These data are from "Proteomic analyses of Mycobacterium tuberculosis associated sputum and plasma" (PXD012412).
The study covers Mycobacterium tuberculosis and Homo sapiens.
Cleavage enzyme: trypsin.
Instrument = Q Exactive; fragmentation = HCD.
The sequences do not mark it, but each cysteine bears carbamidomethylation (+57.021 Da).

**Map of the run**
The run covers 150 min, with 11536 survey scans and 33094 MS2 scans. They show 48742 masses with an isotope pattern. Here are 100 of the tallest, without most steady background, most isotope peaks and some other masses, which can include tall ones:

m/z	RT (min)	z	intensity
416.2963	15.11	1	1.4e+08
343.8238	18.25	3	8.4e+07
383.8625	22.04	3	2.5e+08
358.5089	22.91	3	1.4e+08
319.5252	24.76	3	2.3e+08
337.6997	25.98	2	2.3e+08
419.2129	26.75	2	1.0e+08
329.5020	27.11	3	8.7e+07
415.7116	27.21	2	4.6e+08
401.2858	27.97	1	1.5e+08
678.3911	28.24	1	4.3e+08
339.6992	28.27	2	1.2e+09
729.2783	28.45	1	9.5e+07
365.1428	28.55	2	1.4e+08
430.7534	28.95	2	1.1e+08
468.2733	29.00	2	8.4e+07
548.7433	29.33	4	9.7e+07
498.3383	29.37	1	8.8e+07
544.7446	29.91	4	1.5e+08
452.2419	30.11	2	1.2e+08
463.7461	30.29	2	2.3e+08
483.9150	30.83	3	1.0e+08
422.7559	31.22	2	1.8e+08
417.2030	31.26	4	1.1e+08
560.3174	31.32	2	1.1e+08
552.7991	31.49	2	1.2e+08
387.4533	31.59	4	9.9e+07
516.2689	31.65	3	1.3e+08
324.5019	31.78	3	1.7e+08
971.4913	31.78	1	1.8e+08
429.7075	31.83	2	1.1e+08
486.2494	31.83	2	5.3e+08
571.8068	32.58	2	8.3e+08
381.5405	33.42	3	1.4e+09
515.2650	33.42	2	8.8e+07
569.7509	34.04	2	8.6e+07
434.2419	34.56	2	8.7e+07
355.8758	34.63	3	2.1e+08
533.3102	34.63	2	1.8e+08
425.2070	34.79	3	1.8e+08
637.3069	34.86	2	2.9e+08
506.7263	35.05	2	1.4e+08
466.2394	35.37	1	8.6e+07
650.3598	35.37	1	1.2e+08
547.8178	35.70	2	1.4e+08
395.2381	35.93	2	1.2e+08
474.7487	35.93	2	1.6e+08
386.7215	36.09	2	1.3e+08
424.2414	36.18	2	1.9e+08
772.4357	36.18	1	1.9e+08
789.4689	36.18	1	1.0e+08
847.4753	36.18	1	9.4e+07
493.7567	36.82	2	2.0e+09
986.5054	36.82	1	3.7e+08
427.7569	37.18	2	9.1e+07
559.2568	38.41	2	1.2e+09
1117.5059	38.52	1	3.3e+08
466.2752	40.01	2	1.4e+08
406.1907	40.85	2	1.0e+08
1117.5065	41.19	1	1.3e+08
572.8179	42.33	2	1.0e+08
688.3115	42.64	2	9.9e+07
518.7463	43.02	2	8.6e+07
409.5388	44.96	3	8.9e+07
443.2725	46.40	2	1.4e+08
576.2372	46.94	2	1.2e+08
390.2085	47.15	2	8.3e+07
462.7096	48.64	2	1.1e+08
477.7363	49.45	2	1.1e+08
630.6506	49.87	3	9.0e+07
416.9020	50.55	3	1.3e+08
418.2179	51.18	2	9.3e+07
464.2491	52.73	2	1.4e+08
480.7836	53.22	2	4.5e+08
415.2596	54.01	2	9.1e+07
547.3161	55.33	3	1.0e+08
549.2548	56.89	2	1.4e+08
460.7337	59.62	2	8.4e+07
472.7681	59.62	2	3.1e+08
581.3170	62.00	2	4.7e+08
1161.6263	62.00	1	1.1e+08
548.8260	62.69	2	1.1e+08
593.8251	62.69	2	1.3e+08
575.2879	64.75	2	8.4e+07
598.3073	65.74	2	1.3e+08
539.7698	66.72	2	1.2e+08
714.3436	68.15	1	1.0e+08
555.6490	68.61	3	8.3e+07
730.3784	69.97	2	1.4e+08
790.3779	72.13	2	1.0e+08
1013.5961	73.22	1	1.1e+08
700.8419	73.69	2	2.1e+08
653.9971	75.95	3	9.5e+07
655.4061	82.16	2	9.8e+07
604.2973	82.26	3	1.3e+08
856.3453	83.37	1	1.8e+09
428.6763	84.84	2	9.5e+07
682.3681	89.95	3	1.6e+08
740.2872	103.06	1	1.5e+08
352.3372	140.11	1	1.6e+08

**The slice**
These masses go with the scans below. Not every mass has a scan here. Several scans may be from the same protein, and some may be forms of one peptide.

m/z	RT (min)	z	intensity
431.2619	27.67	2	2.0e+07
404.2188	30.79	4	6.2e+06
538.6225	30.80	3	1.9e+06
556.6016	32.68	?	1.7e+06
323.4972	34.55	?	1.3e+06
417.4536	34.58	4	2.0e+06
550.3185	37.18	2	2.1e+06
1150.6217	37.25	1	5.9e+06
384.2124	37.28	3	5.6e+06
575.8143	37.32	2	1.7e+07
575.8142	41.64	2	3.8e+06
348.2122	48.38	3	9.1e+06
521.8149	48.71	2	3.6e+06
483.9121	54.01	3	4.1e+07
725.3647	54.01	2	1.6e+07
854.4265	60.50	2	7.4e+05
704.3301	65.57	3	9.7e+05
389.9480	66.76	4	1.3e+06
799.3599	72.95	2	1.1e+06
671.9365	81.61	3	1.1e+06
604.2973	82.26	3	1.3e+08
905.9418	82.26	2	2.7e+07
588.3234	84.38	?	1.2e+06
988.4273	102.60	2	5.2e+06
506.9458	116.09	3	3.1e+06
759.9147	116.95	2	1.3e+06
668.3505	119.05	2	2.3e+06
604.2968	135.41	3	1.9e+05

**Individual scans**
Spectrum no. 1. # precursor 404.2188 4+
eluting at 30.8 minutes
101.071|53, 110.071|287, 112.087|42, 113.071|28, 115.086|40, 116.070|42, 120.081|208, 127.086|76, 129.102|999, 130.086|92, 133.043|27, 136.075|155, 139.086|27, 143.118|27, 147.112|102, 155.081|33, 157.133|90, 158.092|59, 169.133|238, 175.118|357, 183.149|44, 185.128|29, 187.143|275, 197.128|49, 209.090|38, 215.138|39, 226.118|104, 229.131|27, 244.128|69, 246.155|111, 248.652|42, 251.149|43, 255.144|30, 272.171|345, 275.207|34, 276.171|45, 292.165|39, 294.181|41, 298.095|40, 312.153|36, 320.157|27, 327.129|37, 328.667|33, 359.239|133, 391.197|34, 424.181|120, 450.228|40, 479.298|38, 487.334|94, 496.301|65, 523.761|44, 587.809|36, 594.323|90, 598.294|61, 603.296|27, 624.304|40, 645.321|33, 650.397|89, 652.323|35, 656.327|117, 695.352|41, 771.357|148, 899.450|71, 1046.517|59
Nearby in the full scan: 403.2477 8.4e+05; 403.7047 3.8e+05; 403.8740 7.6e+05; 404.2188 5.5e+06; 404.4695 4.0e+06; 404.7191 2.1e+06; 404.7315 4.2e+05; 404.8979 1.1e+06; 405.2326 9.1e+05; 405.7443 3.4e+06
Shortlist:
* KPVDKFKDCHLAR | 0.99
Matched peaks:
* 175.118 = y1
* 246.155 = y2
* 359.239 = y3
* 496.301 = y4
* 248.652 = y4(2+)
* 656.327 = y5
* 328.667 = y5(2+)
* 771.357 = y6
* 899.450 = y7
* 450.228 = y7(2+)
* 1046.517 = y8
* 523.761 = y8(2+)
* 587.809 = y9(2+)
* 645.321 = y10(2+)
* 158.092 = y1-NH3
* 229.131 = y2-NH3
* 320.157 = y5-NH3(2+)
* 312.153 = internal PVD
* 391.197 = internal DKF
* 110.071 = imm(H)
* 112.087 = imm(R-NH3)
* 120.081 = imm(F)
* 133.043 = imm(C(cam))

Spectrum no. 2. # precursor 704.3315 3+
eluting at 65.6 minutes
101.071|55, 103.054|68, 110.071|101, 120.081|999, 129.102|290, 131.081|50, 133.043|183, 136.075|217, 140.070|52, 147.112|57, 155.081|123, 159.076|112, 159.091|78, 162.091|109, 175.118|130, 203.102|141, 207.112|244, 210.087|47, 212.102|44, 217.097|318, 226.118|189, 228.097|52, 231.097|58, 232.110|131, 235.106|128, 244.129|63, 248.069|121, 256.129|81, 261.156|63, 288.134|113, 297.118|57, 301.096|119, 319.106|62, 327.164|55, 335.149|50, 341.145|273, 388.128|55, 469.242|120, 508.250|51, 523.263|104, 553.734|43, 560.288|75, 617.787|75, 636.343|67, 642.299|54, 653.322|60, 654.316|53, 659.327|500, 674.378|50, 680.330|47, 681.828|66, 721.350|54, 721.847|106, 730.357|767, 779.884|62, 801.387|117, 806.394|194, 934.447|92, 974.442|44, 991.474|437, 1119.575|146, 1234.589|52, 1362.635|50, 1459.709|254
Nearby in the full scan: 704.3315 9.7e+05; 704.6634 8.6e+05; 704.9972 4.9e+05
Shortlist:
* FSASCVPGADKGQFPNLCR | 0.99
Matched peaks:
* 175.118 = y1
* 335.149 = y2
* 659.327 = y5
* 806.394 = y6
* 934.447 = y7
* 991.474 = y8
* 1119.575 = y9
* 560.288 = y9(2+)
* 1234.589 = y10
* 653.322 = y11(2+)
* 681.828 = y12(2+)
* 1459.709 = y13
* 730.357 = y13(2+)
* 779.884 = y14(2+)
* 235.106 = b2
* 642.299 = y5-NH3
* 974.442 = y8-NH3
* 721.350 = y13-H2O(2+)
* 721.847 = y13-NH3(2+)
* 217.097 = b2-H2O
* 288.134 = b3-H2O
* 207.112 = a2
* 131.081 = internal SA-CO
* 155.081 = internal PG
* 159.076 = internal SA
* 212.102 = internal PN
* 226.118 = internal PGA
* 244.129 = internal DK
* 248.069 = internal SC
* 301.096 = internal ASC-H2O
* 319.106 = internal ASC
* 341.145 = internal PGAD
* 469.242 = internal PGADK
* 101.071 = imm(Q)
* 120.081 = imm(F)
* 133.043 = imm(C(cam))

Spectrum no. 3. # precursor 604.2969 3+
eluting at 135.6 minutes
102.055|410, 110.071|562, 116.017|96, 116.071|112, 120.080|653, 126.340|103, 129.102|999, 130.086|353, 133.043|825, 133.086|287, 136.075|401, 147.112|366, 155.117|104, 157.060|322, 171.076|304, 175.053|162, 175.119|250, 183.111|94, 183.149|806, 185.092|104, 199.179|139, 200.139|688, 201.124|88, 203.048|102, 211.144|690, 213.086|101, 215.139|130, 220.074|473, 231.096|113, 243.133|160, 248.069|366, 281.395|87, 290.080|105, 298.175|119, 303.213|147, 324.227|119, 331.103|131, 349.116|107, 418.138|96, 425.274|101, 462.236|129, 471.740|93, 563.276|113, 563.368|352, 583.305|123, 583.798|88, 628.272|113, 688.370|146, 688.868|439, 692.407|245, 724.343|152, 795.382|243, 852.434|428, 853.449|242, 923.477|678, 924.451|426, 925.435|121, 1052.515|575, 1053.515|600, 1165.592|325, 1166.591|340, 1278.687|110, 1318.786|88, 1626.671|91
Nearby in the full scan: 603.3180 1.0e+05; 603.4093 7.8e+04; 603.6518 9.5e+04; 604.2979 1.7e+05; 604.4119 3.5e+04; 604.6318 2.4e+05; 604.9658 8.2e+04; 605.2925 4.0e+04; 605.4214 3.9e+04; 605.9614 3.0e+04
Shortlist:
* CSTSPLLEACEFLRK | 0.99
Matched peaks:
* 147.112 = y1
* 303.213 = y2
* 563.368 = y4
* 692.407 = y5
* 852.434 = y6
* 923.477 = y7
* 462.236 = y7(2+)
* 1052.515 = y8
* 1165.592 = y9
* 583.305 = y9(2+)
* 1278.687 = y10
* 688.370 = y11(2+)
* 248.069 = b2
* 349.116 = b3
* 129.102 = y1-H2O
* 130.086 = y1-NH3
* 200.139 = y3-NH3(2+)
* 331.103 = b3-H2O
* 418.138 = b4-H2O
* 628.272 = b6-H2O
* 133.043 = a1
* 220.074 = a2
* 183.149 = internal PL-CO
* 185.092 = internal SP
* 211.144 = internal PL
* 215.139 = internal LE-CO
* 243.133 = internal LE
* 290.080 = internal CE
* 298.175 = internal SPL
* 324.227 = internal PLL
* 102.055 = imm(E)
* 120.080 = imm(F)
* 1053.515 = y8 13C
* 1166.591 = y9 13C

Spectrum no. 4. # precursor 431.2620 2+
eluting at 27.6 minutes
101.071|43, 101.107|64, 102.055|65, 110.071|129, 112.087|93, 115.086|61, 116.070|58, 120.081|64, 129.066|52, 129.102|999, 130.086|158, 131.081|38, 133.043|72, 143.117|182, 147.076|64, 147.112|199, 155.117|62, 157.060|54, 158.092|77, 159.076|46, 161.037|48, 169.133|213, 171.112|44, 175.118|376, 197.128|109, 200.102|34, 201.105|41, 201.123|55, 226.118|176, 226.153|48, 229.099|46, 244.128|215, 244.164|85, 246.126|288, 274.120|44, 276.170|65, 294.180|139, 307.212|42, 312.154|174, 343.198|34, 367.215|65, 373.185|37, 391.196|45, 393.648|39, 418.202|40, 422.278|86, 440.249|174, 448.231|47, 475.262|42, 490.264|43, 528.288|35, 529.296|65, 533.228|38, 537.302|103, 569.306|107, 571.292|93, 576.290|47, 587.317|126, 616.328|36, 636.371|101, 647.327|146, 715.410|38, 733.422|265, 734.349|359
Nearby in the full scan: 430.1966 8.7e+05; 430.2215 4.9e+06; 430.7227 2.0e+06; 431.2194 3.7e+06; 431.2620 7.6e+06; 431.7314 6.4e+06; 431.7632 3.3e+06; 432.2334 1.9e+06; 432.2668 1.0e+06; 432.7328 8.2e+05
Shortlist:
* KPVDKFK | 0.99
Matched peaks:
* 147.112 = y1
* 294.180 = y2
* 422.278 = y3
* 537.302 = y4
* 636.371 = y5
* 733.422 = y6
* 367.215 = y6(2+)
* 226.153 = b2
* 440.249 = b4
* 715.410 = b6
* 129.102 = y1-H2O
* 130.086 = y1-NH3
* 276.170 = y2-H2O
* 307.212 = b3-H2O
* 101.107 = a1
* 312.154 = internal PVD
* 343.198 = internal VDK
* 391.196 = internal DKF
* 490.264 = internal VDKF
* 587.317 = internal PVDKF
* 120.081 = imm(F)

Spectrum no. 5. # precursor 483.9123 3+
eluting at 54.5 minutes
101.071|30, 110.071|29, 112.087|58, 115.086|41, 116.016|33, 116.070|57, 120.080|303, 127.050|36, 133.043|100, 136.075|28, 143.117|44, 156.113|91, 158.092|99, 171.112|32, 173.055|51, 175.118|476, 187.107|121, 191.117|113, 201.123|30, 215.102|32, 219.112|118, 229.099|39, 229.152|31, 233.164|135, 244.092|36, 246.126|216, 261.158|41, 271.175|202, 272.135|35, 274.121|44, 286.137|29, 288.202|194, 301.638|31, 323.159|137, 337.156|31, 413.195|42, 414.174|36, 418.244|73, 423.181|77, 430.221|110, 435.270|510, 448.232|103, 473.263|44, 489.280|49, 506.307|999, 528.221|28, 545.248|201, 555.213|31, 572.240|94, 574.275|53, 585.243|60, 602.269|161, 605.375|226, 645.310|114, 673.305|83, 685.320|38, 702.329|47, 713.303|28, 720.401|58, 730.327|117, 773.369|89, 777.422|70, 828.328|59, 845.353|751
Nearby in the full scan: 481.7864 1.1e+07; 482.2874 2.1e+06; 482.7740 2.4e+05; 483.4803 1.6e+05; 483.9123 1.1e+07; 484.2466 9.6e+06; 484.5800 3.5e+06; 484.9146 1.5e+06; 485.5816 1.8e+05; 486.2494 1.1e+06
Shortlist:
* CLRDGAGDVAFIR | 0.99
Matched peaks:
* 175.118 = y1
* 288.202 = y2
* 435.270 = y3
* 506.307 = y4
* 605.375 = y5
* 720.401 = y6
* 777.422 = y7
* 274.121 = b2
* 430.221 = b3
* 545.248 = b4
* 602.269 = b5
* 301.638 = b5(2+)
* 673.305 = b6
* 337.156 = b6(2+)
* 730.327 = b7
* 845.353 = b8
* 423.181 = b8(2+)
* 158.092 = y1-NH3
* 271.175 = y2-NH3
* 418.244 = y3-NH3
* 489.280 = y4-NH3
* 413.195 = b3-NH3
* 528.221 = b4-NH3
* 585.243 = b5-NH3
* 713.303 = b7-NH3
* 828.328 = b8-NH3
* 414.174 = b8-H2O(2+)
* 133.043 = a1
* 246.126 = a2
* 574.275 = a5
* 645.310 = a6
* 702.329 = a7
* 143.117 = internal VA-CO
* 171.112 = internal VA
* 173.055 = internal DG
* 187.107 = internal DV-CO
* 191.117 = internal AF-CO
* 215.102 = internal DV
* 219.112 = internal AF
* 233.164 = internal FI-CO
* 244.092 = internal DGA
* 261.158 = internal FI
* 272.135 = internal RD
* 286.137 = internal DVA
* 112.087 = imm(R-NH3)
* 120.080 = imm(F)

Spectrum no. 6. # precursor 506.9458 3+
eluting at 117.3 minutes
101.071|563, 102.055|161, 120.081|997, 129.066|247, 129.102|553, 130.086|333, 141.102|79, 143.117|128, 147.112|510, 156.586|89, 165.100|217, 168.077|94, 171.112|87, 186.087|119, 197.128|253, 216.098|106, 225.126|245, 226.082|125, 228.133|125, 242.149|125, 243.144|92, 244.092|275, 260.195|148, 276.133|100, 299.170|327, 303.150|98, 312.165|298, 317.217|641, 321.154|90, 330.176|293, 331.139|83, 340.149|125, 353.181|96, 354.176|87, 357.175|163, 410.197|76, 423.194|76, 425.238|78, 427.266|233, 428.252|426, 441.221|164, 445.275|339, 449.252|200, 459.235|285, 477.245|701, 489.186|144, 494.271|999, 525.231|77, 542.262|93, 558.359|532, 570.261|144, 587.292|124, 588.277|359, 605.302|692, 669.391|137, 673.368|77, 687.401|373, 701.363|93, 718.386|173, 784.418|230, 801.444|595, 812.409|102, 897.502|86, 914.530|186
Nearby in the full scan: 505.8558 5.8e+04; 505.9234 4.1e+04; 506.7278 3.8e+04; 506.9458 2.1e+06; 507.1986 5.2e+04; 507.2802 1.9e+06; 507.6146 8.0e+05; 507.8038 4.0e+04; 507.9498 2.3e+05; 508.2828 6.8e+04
Shortlist:
* KGGSFQLNELQGLK | 0.99
Matched peaks:
* 147.112 = y1
* 260.195 = y2
* 317.217 = y3
* 445.275 = y4
* 558.359 = y5
* 687.401 = y6
* 801.444 = y7
* 914.530 = y8
* 243.144 = b3
* 330.176 = b4
* 477.245 = b5
* 605.302 = b6
* 718.386 = b7
* 129.102 = y1-H2O
* 130.086 = y1-NH3
* 427.266 = y4-H2O
* 428.252 = y4-NH3
* 669.391 = y6-H2O
* 784.418 = y7-NH3
* 897.502 = y8-NH3
* 449.252 = y8-NH3(2+)
* 312.165 = b4-H2O
* 156.586 = b4-H2O(2+)
* 459.235 = b5-H2O
* 587.292 = b6-H2O
* 588.277 = b6-NH3
* 701.363 = b7-NH3
* 143.117 = internal GL-CO
* 171.112 = internal GL
* 186.087 = internal QG
* 216.098 = internal NE-CO
* 226.082 = internal NE-H2O
* 228.133 = internal LN
* 242.149 = internal QL
* 244.092 = internal NE
* 276.133 = internal FQ
* 299.170 = internal LQG
* 357.175 = internal LNE
* 101.071 = imm(Q)
* 102.055 = imm(E)
* 120.081 = imm(F)

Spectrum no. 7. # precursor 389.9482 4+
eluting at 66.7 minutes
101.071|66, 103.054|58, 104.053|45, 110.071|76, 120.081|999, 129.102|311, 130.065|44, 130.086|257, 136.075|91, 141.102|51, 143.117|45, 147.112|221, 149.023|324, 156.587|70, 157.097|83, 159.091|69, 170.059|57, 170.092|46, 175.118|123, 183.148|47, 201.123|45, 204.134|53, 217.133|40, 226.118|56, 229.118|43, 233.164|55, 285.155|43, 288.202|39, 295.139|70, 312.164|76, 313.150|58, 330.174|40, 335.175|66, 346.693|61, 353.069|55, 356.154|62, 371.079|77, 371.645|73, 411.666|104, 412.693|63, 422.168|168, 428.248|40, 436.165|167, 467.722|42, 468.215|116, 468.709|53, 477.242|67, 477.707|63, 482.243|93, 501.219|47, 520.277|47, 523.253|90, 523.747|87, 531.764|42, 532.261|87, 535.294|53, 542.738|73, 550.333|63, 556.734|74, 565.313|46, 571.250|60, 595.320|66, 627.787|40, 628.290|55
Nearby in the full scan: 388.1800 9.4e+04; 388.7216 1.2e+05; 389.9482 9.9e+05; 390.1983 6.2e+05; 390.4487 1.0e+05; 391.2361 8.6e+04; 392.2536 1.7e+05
Shortlist:
* KGGSFQLNELQGLK + a calcium ion in place of two protons (+37.947 Da) (site open) | 0.40
Matched peaks:
* 147.112 = y1
* 330.174 = b4
* 477.242 = b5
* 129.102 = y1-H2O
* 130.086 = y1-NH3
* 428.248 = y4-NH3
* 531.764 = y9-H2O(2+)
* 532.261 = y9-NH3(2+)
* 226.118 = b3-NH3
* 312.164 = b4-H2O
* 313.150 = b4-NH3
* 156.587 = b4-H2O(2+)
* 101.071 = imm(Q)
* 120.081 = imm(F)

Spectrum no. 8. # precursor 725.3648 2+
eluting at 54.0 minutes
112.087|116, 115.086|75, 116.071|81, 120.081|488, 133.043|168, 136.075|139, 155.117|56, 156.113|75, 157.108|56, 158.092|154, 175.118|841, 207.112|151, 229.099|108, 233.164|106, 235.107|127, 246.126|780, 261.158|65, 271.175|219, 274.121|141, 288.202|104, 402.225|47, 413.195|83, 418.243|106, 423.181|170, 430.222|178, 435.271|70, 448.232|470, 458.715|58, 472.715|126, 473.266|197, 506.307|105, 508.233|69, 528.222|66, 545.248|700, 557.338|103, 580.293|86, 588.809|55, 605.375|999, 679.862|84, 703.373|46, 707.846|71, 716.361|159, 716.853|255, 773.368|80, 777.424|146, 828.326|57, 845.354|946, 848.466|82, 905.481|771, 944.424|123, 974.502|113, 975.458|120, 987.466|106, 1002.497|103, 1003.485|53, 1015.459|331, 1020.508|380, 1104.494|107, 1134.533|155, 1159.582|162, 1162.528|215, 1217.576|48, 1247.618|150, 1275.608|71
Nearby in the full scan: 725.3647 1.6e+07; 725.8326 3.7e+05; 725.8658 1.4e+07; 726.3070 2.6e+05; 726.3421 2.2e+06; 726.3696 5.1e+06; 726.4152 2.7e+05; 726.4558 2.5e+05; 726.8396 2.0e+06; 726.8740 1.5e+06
The same neutral mass as scan 5, in a different charge state. Shared peaks include that scan's b8, b8(2+), y1, y2, y3, y4, y5 and y7.
Shortlist:
* CLRDGAGDVAFIR | 0.99
Matched peaks:
* 175.118 = y1
* 288.202 = y2
* 435.271 = y3
* 506.307 = y4
* 605.375 = y5
* 777.424 = y7
* 848.466 = y8
* 905.481 = y9
* 1020.508 = y10
* 588.809 = y11(2+)
* 274.121 = b2
* 430.222 = b3
* 545.248 = b4
* 845.354 = b8
* 423.181 = b8(2+)
* 944.424 = b9
* 472.715 = b9(2+)
* 1015.459 = b10
* 508.233 = b10(2+)
* 1162.528 = b11
* 1275.608 = b12
* 157.108 = y1-H2O
* 158.092 = y1-NH3
* 271.175 = y2-NH3
* 418.243 = y3-NH3
* 703.373 = y6-NH3
* 1002.497 = y10-H2O
* 1003.485 = y10-NH3
* 1159.582 = y11-NH3
* 580.293 = y11-NH3(2+)
* 413.195 = b3-NH3
* 528.222 = b4-NH3
* 828.326 = b8-NH3
* 133.043 = a1
* 246.126 = a2
* 402.225 = a3
* 987.466 = a10
* 1134.533 = a11
* 1247.618 = a12
* 716.361 = p-H2O(2+)
* 716.853 = p-NH3(2+)
* 233.164 = internal FI-CO
* 261.158 = internal FI
* 112.087 = imm(R-NH3)
* 120.081 = imm(F)
Apparently also in the isolation window: AYLEEECPATLR (2+), giving b2 235.107, y5 557.338, y8 975.458, y9 1104.494, y10 1217.576

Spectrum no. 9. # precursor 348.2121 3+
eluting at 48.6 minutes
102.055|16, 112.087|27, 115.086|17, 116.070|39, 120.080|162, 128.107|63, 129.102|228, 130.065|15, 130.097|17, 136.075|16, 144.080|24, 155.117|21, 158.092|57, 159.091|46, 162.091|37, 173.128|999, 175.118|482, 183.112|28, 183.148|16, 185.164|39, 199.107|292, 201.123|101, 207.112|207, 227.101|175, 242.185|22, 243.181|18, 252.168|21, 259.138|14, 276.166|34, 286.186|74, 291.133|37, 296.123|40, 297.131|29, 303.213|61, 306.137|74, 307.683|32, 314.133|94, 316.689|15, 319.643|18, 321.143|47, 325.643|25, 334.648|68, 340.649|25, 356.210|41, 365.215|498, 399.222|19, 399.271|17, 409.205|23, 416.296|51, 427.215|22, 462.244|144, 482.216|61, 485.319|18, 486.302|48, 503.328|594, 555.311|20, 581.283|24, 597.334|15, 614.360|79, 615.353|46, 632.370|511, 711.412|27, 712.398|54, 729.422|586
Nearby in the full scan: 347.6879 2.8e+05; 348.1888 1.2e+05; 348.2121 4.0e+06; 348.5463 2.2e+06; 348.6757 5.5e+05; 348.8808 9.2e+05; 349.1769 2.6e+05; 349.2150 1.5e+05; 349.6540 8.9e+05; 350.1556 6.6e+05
Shortlist:
* ISLPESLKR | 0.99
Matched peaks:
* 175.118 = y1
* 303.213 = y2
* 416.296 = y3
* 503.328 = y4
* 252.168 = y4(2+)
* 632.370 = y5
* 316.689 = y5(2+)
* 729.422 = y6
* 365.215 = y6(2+)
* 201.123 = b2
* 158.092 = y1-NH3
* 286.186 = y2-NH3
* 399.271 = y3-NH3
* 485.319 = y4-H2O
* 486.302 = y4-NH3
* 614.360 = y5-H2O
* 307.683 = y5-H2O(2+)
* 711.412 = y6-H2O
* 712.398 = y6-NH3
* 356.210 = y6-H2O(2+)
* 183.112 = b2-H2O
* 173.128 = a2
* 199.107 = internal PE-CO
* 227.101 = internal PE
* 242.185 = internal LK
* 296.123 = internal PES-H2O
* 314.133 = internal PES
* 427.215 = internal SLPE
* 555.311 = internal PESLK
* 102.055 = imm(E)
* 112.087 = imm(R-NH3)

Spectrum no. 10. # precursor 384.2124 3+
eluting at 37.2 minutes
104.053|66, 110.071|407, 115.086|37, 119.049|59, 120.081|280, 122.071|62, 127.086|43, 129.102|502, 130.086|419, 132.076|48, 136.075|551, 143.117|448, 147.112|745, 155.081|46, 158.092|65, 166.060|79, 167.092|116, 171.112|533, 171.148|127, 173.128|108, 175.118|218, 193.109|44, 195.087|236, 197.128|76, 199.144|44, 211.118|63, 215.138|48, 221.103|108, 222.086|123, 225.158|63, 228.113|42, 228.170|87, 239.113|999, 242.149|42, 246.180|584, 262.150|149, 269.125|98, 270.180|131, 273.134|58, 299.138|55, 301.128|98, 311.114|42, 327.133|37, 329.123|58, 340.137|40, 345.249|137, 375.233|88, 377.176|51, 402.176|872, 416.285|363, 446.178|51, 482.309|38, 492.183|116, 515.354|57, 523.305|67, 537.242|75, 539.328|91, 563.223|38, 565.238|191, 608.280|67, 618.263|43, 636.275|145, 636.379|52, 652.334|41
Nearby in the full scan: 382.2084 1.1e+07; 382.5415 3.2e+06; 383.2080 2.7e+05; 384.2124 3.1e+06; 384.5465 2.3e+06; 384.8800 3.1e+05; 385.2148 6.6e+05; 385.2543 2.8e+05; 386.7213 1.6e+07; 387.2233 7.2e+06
Shortlist:
* THYYAVAVVK | 0.99
Matched peaks:
* 147.112 = y1
* 246.180 = y2
* 345.249 = y3
* 173.128 = y3(2+)
* 416.285 = y4
* 515.354 = y5
* 375.233 = y7(2+)
* 239.113 = b2
* 402.176 = b3
* 565.238 = b4
* 636.275 = b5
* 129.102 = y1-H2O
* 130.086 = y1-NH3
* 228.170 = y2-H2O
* 221.103 = b2-H2O
* 618.263 = b5-H2O
* 211.118 = a2
* 537.242 = a4
* 608.280 = a5
* 143.117 = internal AV-CO
* 171.112 = internal AV
* 171.148 = internal VV-CO
* 199.144 = internal VV
* 242.149 = internal AVA
* 270.180 = internal VAV
* 273.134 = internal HY-CO
* 299.138 = internal YY-CO
* 301.128 = internal HY
* 327.133 = internal YY
* 110.071 = imm(H)
* 136.075 = imm(Y)

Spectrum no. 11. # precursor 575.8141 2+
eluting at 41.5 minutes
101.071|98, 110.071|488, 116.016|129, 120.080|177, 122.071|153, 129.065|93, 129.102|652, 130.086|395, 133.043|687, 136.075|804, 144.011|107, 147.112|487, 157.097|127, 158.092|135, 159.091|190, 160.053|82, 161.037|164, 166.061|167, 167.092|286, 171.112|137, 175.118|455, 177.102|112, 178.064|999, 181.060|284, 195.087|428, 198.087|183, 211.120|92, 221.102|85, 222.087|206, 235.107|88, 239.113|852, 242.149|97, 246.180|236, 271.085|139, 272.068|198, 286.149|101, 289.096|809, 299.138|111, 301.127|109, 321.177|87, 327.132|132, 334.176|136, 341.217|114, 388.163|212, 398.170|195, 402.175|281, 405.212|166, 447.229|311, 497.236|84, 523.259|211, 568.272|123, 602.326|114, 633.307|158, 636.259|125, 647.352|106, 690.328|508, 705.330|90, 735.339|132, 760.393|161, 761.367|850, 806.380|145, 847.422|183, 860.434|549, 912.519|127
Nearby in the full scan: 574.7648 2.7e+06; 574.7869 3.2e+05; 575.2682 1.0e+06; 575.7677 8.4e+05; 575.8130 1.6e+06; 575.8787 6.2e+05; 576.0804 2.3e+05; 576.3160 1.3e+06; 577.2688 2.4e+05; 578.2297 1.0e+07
The same neutral mass as scan 10, at another charge, but 4 min later. Shared peaks include scan 10's b2, b3, y1 and y2.
Shortlist:
* THYYAVAVVK | 0.99
Matched peaks:
* 147.112 = y1
* 246.180 = y2
* 912.519 = y8
* 239.113 = b2
* 402.175 = b3
* 735.339 = b6
* 806.380 = b7
* 129.102 = y1-H2O
* 130.086 = y1-NH3
* 221.102 = b2-H2O
* 211.120 = a2
* 242.149 = internal AVA
* 334.176 = internal YAV
* 341.217 = internal AVAV
* 398.170 = internal YYA
* 405.212 = internal YAVA
* 497.236 = internal YYAV
* 110.071 = imm(H)
* 136.075 = imm(Y)
Apparently also in the isolation window: CQVAGWGSQR (2+), giving y1 175.118, b2 289.096, b3 388.163, y4 447.229, y5 633.307, y6 690.328, y7 761.367, y8 860.434

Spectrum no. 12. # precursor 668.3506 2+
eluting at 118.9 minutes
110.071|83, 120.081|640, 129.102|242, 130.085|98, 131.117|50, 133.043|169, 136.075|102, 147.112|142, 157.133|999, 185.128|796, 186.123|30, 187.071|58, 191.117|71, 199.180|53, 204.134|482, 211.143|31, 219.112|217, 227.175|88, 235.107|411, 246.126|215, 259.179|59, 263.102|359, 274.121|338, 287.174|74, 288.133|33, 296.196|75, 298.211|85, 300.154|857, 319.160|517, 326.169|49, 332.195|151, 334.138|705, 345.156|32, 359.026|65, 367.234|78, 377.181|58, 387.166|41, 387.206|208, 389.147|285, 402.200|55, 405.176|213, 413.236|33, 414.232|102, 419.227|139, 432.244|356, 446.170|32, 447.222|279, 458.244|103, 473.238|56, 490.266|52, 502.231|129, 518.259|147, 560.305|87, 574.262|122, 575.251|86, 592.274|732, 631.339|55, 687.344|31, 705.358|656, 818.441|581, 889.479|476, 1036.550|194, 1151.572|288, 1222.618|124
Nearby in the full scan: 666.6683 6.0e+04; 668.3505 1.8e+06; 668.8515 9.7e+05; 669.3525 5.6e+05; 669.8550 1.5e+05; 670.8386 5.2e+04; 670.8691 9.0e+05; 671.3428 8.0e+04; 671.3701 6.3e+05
Shortlist:
* LADFALLCLDGK | 0.99
Matched peaks:
* 147.112 = y1
* 204.134 = y2
* 319.160 = y3
* 432.244 = y4
* 592.274 = y5
* 705.358 = y6
* 818.441 = y7
* 889.479 = y8
* 1036.550 = y9
* 1151.572 = y10
* 1222.618 = y11
* 185.128 = b2
* 300.154 = b3
* 447.222 = b4
* 518.259 = b5
* 631.339 = b6
* 129.102 = y1-H2O
* 130.085 = y1-NH3
* 186.123 = y2-H2O
* 414.232 = y4-H2O
* 574.262 = y5-H2O
* 575.251 = y5-NH3
* 687.344 = y6-H2O
* 157.133 = a2
* 419.227 = a4
* 490.266 = a5
* 187.071 = internal AD
* 191.117 = internal FA-CO
* 199.180 = internal LL-CO
* 219.112 = internal FA
* 227.175 = internal LL
* 235.107 = internal DF-CO
* 246.126 = internal LC-CO
* 263.102 = internal DF
* 274.121 = internal LC
* 298.211 = internal ALL
* 332.195 = internal FAL
* 334.138 = internal ADF
* 387.206 = internal LLC
* 389.147 = internal CLD
* 405.176 = internal ADFA
* 446.170 = internal CLDG
* 458.244 = internal ALLC
* 502.231 = internal LCLD
* 120.081 = imm(F)
* 133.043 = imm(C(cam))

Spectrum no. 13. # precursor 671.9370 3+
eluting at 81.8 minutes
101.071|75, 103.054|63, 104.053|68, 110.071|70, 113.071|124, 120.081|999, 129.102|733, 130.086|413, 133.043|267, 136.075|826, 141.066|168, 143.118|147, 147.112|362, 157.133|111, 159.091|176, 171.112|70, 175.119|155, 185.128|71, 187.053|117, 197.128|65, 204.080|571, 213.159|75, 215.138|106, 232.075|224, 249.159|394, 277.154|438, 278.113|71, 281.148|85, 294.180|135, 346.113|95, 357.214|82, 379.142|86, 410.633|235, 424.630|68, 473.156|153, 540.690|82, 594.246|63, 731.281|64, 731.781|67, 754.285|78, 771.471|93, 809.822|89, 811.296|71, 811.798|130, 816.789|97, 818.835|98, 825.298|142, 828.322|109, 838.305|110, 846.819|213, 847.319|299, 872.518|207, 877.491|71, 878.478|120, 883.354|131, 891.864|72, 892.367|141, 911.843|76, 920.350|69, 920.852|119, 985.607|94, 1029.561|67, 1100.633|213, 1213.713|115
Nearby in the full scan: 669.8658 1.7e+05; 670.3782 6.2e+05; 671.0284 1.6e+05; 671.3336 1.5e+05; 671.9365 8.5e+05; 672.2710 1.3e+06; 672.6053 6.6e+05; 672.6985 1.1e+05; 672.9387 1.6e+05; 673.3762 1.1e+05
Shortlist:
* CAFSSQEPYFSYSGAFK plus a calcium ion in place of two protons (+37.947 Da), site not determined | 0.30
Matched peaks:
* 147.112 = y1
* 294.180 = y2
* 891.864 = y15(2+)
* 232.075 = b2
* 379.142 = b3
* 129.102 = y1-H2O
* 130.086 = y1-NH3
* 277.154 = y2-NH3
* 809.822 = y14-NH3(2+)
* 883.354 = y15-NH3(2+)
* 133.043 = a1
* 204.080 = a2
* 101.071 = imm(Q)
* 120.081 = imm(F)
* 136.075 = imm(Y)
* 892.367 = y15(2+) 13C

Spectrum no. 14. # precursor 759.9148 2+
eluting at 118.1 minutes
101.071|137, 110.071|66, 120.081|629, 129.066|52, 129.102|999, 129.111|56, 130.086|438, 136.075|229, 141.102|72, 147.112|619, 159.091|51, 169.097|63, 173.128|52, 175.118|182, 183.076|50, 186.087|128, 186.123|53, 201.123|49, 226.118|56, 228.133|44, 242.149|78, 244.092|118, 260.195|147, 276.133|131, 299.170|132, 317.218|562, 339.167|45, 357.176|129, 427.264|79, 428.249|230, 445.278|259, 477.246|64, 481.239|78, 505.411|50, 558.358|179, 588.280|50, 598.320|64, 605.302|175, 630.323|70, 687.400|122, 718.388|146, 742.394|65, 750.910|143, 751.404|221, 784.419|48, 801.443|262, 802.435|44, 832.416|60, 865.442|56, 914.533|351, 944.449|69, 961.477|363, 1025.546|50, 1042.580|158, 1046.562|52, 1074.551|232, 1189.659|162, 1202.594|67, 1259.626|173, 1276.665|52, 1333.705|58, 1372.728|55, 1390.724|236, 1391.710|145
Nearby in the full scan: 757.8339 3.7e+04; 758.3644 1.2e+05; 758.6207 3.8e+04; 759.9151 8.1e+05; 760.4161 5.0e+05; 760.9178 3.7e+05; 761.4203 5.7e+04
Same neutral mass as scan 6, in a different charge state. The peaks in common include scan 6's y1, y2, y3, y4, y5, y6, y7 and y8.
Shortlist:
* KGGSFQLNELQGLK | 0.99
Matched peaks:
* 147.112 = y1
* 260.195 = y2
* 317.218 = y3
* 445.278 = y4
* 558.358 = y5
* 687.400 = y6
* 801.443 = y7
* 914.533 = y8
* 1042.580 = y9
* 1189.659 = y10
* 1276.665 = y11
* 1333.705 = y12
* 1390.724 = y13
* 186.123 = b2
* 477.246 = b5
* 605.302 = b6
* 718.388 = b7
* 832.416 = b8
* 961.477 = b9
* 481.239 = b9(2+)
* 1074.551 = b10
* 1202.594 = b11
* 1259.626 = b12
* 630.323 = b12(2+)
* 1372.728 = b13
* 129.102 = y1-H2O
* 130.086 = y1-NH3
* 427.264 = y4-H2O
* 428.249 = y4-NH3
* 784.419 = y7-NH3
* 1025.546 = y9-NH3
* 169.097 = b2-NH3
* 226.118 = b3-NH3
* 588.280 = b6-NH3
* 944.449 = b9-NH3
* 1046.562 = a10
* 750.910 = p-H2O(2+)
* 751.404 = p-NH3(2+)
* 186.087 = internal QG
* 228.133 = internal LN
* 242.149 = internal QL
* 244.092 = internal NE
* 276.133 = internal FQ
* 299.170 = internal LQG
* 339.167 = internal LNE-H2O
* 357.176 = internal LNE
* 101.071 = imm(Q)
* 120.081 = imm(F)

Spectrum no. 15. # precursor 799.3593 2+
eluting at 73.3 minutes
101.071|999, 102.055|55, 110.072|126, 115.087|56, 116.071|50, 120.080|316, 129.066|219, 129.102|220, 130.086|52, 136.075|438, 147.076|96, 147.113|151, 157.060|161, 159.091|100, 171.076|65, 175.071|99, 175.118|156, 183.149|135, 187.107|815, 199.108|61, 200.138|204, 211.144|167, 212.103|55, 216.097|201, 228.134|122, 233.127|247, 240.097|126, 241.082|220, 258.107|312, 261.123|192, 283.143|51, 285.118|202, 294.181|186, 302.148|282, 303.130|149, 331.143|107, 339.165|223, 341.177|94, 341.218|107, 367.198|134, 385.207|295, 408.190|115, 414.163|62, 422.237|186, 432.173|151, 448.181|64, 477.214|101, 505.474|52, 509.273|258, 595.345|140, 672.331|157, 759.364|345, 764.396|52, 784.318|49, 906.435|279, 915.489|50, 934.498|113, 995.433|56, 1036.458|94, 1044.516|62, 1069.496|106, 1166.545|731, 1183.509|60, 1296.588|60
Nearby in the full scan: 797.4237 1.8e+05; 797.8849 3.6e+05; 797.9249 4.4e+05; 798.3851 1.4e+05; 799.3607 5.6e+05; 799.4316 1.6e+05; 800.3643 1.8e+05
Shortlist:
* SSQEPYFSYSGAFK | 0.99
Matched peaks:
* 147.113 = y1
* 294.181 = y2
* 422.237 = y4
* 509.273 = y5
* 672.331 = y6
* 759.364 = y7
* 906.435 = y8
* 1069.496 = y9
* 1166.545 = y10
* 175.071 = b2
* 303.130 = b3
* 432.173 = b4
* 129.102 = y1-H2O
* 130.086 = y1-NH3
* 157.060 = b2-H2O
* 285.118 = b3-H2O
* 414.163 = b4-H2O
* 147.076 = a2
* 216.097 = internal SGA
* 408.190 = internal PYF
* 101.071 = imm(Q)
* 102.055 = imm(E)
* 120.080 = imm(F)
* 136.075 = imm(Y)

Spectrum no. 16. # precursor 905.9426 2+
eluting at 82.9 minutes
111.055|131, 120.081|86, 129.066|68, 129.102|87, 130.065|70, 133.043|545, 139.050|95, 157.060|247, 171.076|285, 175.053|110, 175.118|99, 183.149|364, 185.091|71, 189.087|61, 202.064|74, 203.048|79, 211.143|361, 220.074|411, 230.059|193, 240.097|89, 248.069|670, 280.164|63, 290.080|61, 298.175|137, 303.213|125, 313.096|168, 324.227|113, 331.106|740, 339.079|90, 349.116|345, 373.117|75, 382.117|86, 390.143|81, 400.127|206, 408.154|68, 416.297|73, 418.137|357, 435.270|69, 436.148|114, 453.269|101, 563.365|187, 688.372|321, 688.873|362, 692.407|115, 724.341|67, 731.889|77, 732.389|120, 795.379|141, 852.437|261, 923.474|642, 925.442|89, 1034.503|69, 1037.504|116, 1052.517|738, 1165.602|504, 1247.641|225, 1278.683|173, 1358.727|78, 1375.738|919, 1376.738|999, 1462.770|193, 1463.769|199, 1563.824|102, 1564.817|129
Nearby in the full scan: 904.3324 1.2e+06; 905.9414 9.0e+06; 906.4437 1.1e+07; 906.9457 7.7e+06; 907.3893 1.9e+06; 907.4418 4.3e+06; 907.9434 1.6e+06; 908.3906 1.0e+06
The same neutral mass as scan 3, at another charge, but 53 min earlier. The peaks in common include scan 3's y4, y5, y6, y7, y8, y9, y10 and y11(2+).
Shortlist:
* CSTSPLLEACEFLRK | 0.99
Matched peaks:
* 303.213 = y2
* 416.297 = y3
* 563.365 = y4
* 692.407 = y5
* 852.437 = y6
* 923.474 = y7
* 1052.517 = y8
* 1165.602 = y9
* 1278.683 = y10
* 1375.738 = y11
* 688.372 = y11(2+)
* 1462.770 = y12
* 731.889 = y12(2+)
* 1563.824 = y13
* 248.069 = b2
* 349.116 = b3
* 436.148 = b4
* 129.102 = y1-H2O
* 1034.503 = y8-H2O
* 230.059 = b2-H2O
* 331.106 = b3-H2O
* 418.137 = b4-H2O
* 133.043 = a1
* 220.074 = a2
* 408.154 = a4
* 171.076 = internal ST-H2O
* 183.149 = internal PL-CO
* 185.091 = internal SP
* 189.087 = internal ST
* 211.143 = internal PL
* 280.164 = internal SPL-H2O
* 290.080 = internal CE
* 298.175 = internal SPL
* 324.227 = internal PLL
* 453.269 = internal PLLE
* 120.081 = imm(F)
* 688.873 = y11(2+) 13C
* 732.389 = y12(2+) 13C
* 1376.738 = y11 13C
* 1463.769 = y12 13C
* 1564.817 = y13 13C

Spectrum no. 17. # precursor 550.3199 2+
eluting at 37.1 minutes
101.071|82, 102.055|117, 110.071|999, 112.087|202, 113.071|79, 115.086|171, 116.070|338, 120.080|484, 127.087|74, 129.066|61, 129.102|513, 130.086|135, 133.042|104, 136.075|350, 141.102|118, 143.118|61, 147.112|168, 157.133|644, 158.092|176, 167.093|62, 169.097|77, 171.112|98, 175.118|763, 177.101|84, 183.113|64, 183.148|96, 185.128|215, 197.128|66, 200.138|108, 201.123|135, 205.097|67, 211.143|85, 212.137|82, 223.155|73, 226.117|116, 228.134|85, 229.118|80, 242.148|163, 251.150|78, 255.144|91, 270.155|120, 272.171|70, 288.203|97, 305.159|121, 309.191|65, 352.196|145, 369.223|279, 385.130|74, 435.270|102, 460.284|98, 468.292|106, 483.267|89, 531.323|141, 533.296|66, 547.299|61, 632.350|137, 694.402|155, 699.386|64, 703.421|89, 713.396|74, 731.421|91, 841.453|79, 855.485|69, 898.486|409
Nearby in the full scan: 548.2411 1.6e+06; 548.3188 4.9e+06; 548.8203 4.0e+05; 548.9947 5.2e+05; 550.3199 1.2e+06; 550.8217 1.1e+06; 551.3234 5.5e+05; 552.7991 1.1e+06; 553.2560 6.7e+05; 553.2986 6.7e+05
Shortlist:
* AIGFSRVPPR | 0.99
Matched peaks:
* 175.118 = y1
* 272.171 = y2
* 369.223 = y3
* 468.292 = y4
* 185.128 = b2
* 242.148 = b3
* 632.350 = b6
* 731.421 = b7
* 158.092 = y1-NH3
* 255.144 = y2-NH3
* 352.196 = y3-NH3
* 694.402 = y6-NH3
* 898.486 = y8-NH3
* 157.133 = a2
* 703.421 = a7
* 112.087 = imm(R-NH3)
* 120.080 = imm(F)

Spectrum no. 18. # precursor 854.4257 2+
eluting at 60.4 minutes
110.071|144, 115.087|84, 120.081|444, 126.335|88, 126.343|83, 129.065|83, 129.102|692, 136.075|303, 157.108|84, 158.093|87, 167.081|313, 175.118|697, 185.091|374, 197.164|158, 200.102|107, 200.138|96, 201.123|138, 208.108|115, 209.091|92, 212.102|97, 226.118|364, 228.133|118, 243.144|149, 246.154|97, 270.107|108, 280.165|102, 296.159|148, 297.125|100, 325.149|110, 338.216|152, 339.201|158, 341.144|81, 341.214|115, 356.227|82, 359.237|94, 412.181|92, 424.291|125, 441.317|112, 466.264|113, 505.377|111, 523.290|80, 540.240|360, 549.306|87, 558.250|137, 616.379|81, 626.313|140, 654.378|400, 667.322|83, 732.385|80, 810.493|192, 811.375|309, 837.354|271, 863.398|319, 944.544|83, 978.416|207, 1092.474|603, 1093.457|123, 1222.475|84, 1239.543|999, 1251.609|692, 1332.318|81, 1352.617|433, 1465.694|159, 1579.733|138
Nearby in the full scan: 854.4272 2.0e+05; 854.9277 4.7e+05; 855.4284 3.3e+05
Shortlist:
* KNLLFNDNTECLAR | 0.99
Matched peaks:
* 175.118 = y1
* 246.154 = y2
* 359.237 = y3
* 863.398 = y7
* 978.416 = y8
* 1092.474 = y9
* 1239.543 = y10
* 1352.617 = y11
* 1465.694 = y12
* 1579.733 = y13
* 243.144 = b2
* 356.227 = b3
* 616.379 = b5
* 157.108 = y1-H2O
* 158.093 = y1-NH3
* 226.118 = b2-NH3
* 338.216 = b3-H2O
* 339.201 = b3-NH3
* 200.138 = internal NL-CO
* 228.133 = internal NL
* 341.214 = internal NLL
* 120.081 = imm(F)

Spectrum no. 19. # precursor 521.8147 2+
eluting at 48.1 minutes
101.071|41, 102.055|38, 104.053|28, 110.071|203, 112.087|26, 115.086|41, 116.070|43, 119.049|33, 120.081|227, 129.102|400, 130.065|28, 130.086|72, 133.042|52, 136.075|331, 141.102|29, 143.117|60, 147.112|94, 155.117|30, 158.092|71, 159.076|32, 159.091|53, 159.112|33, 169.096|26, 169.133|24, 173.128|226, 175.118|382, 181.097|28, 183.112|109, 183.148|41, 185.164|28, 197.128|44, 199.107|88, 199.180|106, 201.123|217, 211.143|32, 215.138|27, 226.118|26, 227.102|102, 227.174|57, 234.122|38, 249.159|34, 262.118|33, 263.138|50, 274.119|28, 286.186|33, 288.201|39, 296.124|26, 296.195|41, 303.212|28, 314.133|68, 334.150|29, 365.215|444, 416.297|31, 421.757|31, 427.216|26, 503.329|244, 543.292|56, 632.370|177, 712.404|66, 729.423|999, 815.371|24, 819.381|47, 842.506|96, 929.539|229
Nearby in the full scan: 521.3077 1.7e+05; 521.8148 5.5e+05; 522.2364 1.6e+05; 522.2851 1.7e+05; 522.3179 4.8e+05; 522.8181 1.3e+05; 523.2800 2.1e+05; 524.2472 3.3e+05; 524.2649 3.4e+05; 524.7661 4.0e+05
The same neutral mass as scan 9, at another charge and at about the same time. Recurring here: scan 9's b2, y1, y2, y3, y4, y5, y6 and y6(2+).
Shortlist:
* ISLPESLKR | 0.99
Matched peaks:
* 175.118 = y1
* 303.212 = y2
* 416.297 = y3
* 503.329 = y4
* 632.370 = y5
* 729.423 = y6
* 365.215 = y6(2+)
* 842.506 = y7
* 421.757 = y7(2+)
* 929.539 = y8
* 201.123 = b2
* 158.092 = y1-NH3
* 286.186 = y2-NH3
* 183.112 = b2-H2O
* 296.195 = b3-H2O
* 173.128 = a2
* 183.148 = internal LP-CO
* 199.107 = internal PE-CO
* 211.143 = internal LP
* 227.102 = internal PE
* 296.124 = internal PES-H2O
* 314.133 = internal PES
* 427.216 = internal SLPE
* 102.055 = imm(E)
* 112.087 = imm(R-NH3)

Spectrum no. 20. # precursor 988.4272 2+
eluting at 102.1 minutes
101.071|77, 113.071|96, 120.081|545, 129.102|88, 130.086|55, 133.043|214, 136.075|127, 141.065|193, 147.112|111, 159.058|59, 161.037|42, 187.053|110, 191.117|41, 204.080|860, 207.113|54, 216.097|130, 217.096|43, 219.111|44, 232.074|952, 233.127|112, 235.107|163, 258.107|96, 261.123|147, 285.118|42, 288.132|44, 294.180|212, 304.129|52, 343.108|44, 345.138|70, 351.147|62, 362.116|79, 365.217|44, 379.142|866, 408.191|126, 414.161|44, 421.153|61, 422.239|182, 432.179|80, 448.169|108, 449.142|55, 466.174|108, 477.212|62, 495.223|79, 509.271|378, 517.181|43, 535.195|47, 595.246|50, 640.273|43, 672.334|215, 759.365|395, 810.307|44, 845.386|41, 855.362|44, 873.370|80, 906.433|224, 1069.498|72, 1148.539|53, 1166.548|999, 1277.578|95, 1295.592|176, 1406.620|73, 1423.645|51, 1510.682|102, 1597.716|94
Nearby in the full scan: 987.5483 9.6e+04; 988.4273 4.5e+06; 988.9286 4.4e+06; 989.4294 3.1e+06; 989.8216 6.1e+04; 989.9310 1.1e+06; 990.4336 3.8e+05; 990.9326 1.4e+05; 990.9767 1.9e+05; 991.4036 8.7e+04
Against scan 15, this peptide measures about 378.14 Da heavier. The peaks in common include scan 15's y2, y4, y5, y6, y7, y8, y9 and y10. Shifted by that mass: scan 15's b4 to 810.307 (b7 here).
Shortlist:
* CAFSSQEPYFSYSGAFK | 0.99
Matched peaks:
* 147.112 = y1
* 294.180 = y2
* 365.217 = y3
* 422.239 = y4
* 509.271 = y5
* 672.334 = y6
* 759.365 = y7
* 906.433 = y8
* 1069.498 = y9
* 1166.548 = y10
* 1295.592 = y11
* 1423.645 = y12
* 1510.682 = y13
* 1597.716 = y14
* 232.074 = b2
* 379.142 = b3
* 466.174 = b4
* 810.307 = b7
* 129.102 = y1-H2O
* 130.086 = y1-NH3
* 1148.539 = y10-H2O
* 1277.578 = y11-H2O
* 1406.620 = y12-NH3
* 535.195 = b5-H2O
* 133.043 = a1
* 204.080 = a2
* 351.147 = a3
* 191.117 = internal AF-CO
* 207.113 = internal FS-CO
* 216.097 = internal SQ
* 217.096 = internal FS-H2O
* 219.111 = internal AF
* 233.127 = internal PY-CO
* 235.107 = internal FS
* 258.107 = internal QE
* 261.123 = internal PY
* 345.138 = internal SQE
* 408.191 = internal PYF
* 495.223 = internal PYFS
* 101.071 = imm(Q)
* 120.081 = imm(F)
* 136.075 = imm(Y)

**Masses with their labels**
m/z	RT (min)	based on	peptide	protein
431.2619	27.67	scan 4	KPVDKFK	LTF
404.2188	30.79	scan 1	KPVDKFKDCHLAR	LTF
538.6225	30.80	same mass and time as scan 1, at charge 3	KPVDKFKDCHLAR	LTF
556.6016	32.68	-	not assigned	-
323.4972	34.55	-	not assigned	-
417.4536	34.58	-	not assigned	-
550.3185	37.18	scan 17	AIGFSRVPPR	LTF
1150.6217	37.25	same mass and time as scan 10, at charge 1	THYYAVAVVK	LTF
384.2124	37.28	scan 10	THYYAVAVVK	LTF
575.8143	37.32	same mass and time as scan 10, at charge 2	THYYAVAVVK	LTF
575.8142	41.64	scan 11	THYYAVAVVK	LTF
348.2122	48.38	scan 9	ISLPESLKR	C3
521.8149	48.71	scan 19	ISLPESLKR	C3
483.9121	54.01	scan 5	CLRDGAGDVAFIR	LTF
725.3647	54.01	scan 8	CLRDGAGDVAFIR	LTF
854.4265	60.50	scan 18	KNLLFNDNTECLAR	LTF
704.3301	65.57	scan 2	FSASCVPGADKGQFPNLCR	LTF
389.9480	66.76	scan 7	KGGSFQLNELQGLK plus a calcium ion in place of two protons (+37.947 Da), site not determined (only a guess)	LTF, if the peptide is right
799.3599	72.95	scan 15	SSQEPYFSYSGAFK	LTF
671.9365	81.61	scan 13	CAFSSQEPYFSYSGAFK plus a calcium ion in place of two protons (+37.947 Da), site not determined (only a guess)	LTF, if the peptide is right
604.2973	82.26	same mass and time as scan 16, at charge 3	CSTSPLLEACEFLRK	LTF
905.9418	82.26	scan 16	CSTSPLLEACEFLRK	LTF
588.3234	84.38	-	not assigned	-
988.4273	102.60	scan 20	CAFSSQEPYFSYSGAFK	LTF
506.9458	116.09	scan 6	KGGSFQLNELQGLK	LTF
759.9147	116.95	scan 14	KGGSFQLNELQGLK	LTF
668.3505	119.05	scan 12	LADFALLCLDGK	LTF
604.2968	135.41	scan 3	CSTSPLLEACEFLRK	LTF

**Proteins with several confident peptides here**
- Scans 1, 2, 3, 4, 5, 6, 8, 10, 11, 12, 14, 15, 16, 17, 18 and 20: 12 peptides of Lactotransferrin (LTF, P02788). These scans cover residues 109-132, 172-190, 200-229, 256-268, 323-332, 587-598, 658-671 and 696-710 of its 710 residues. Scans 7 and 13 may belong here too.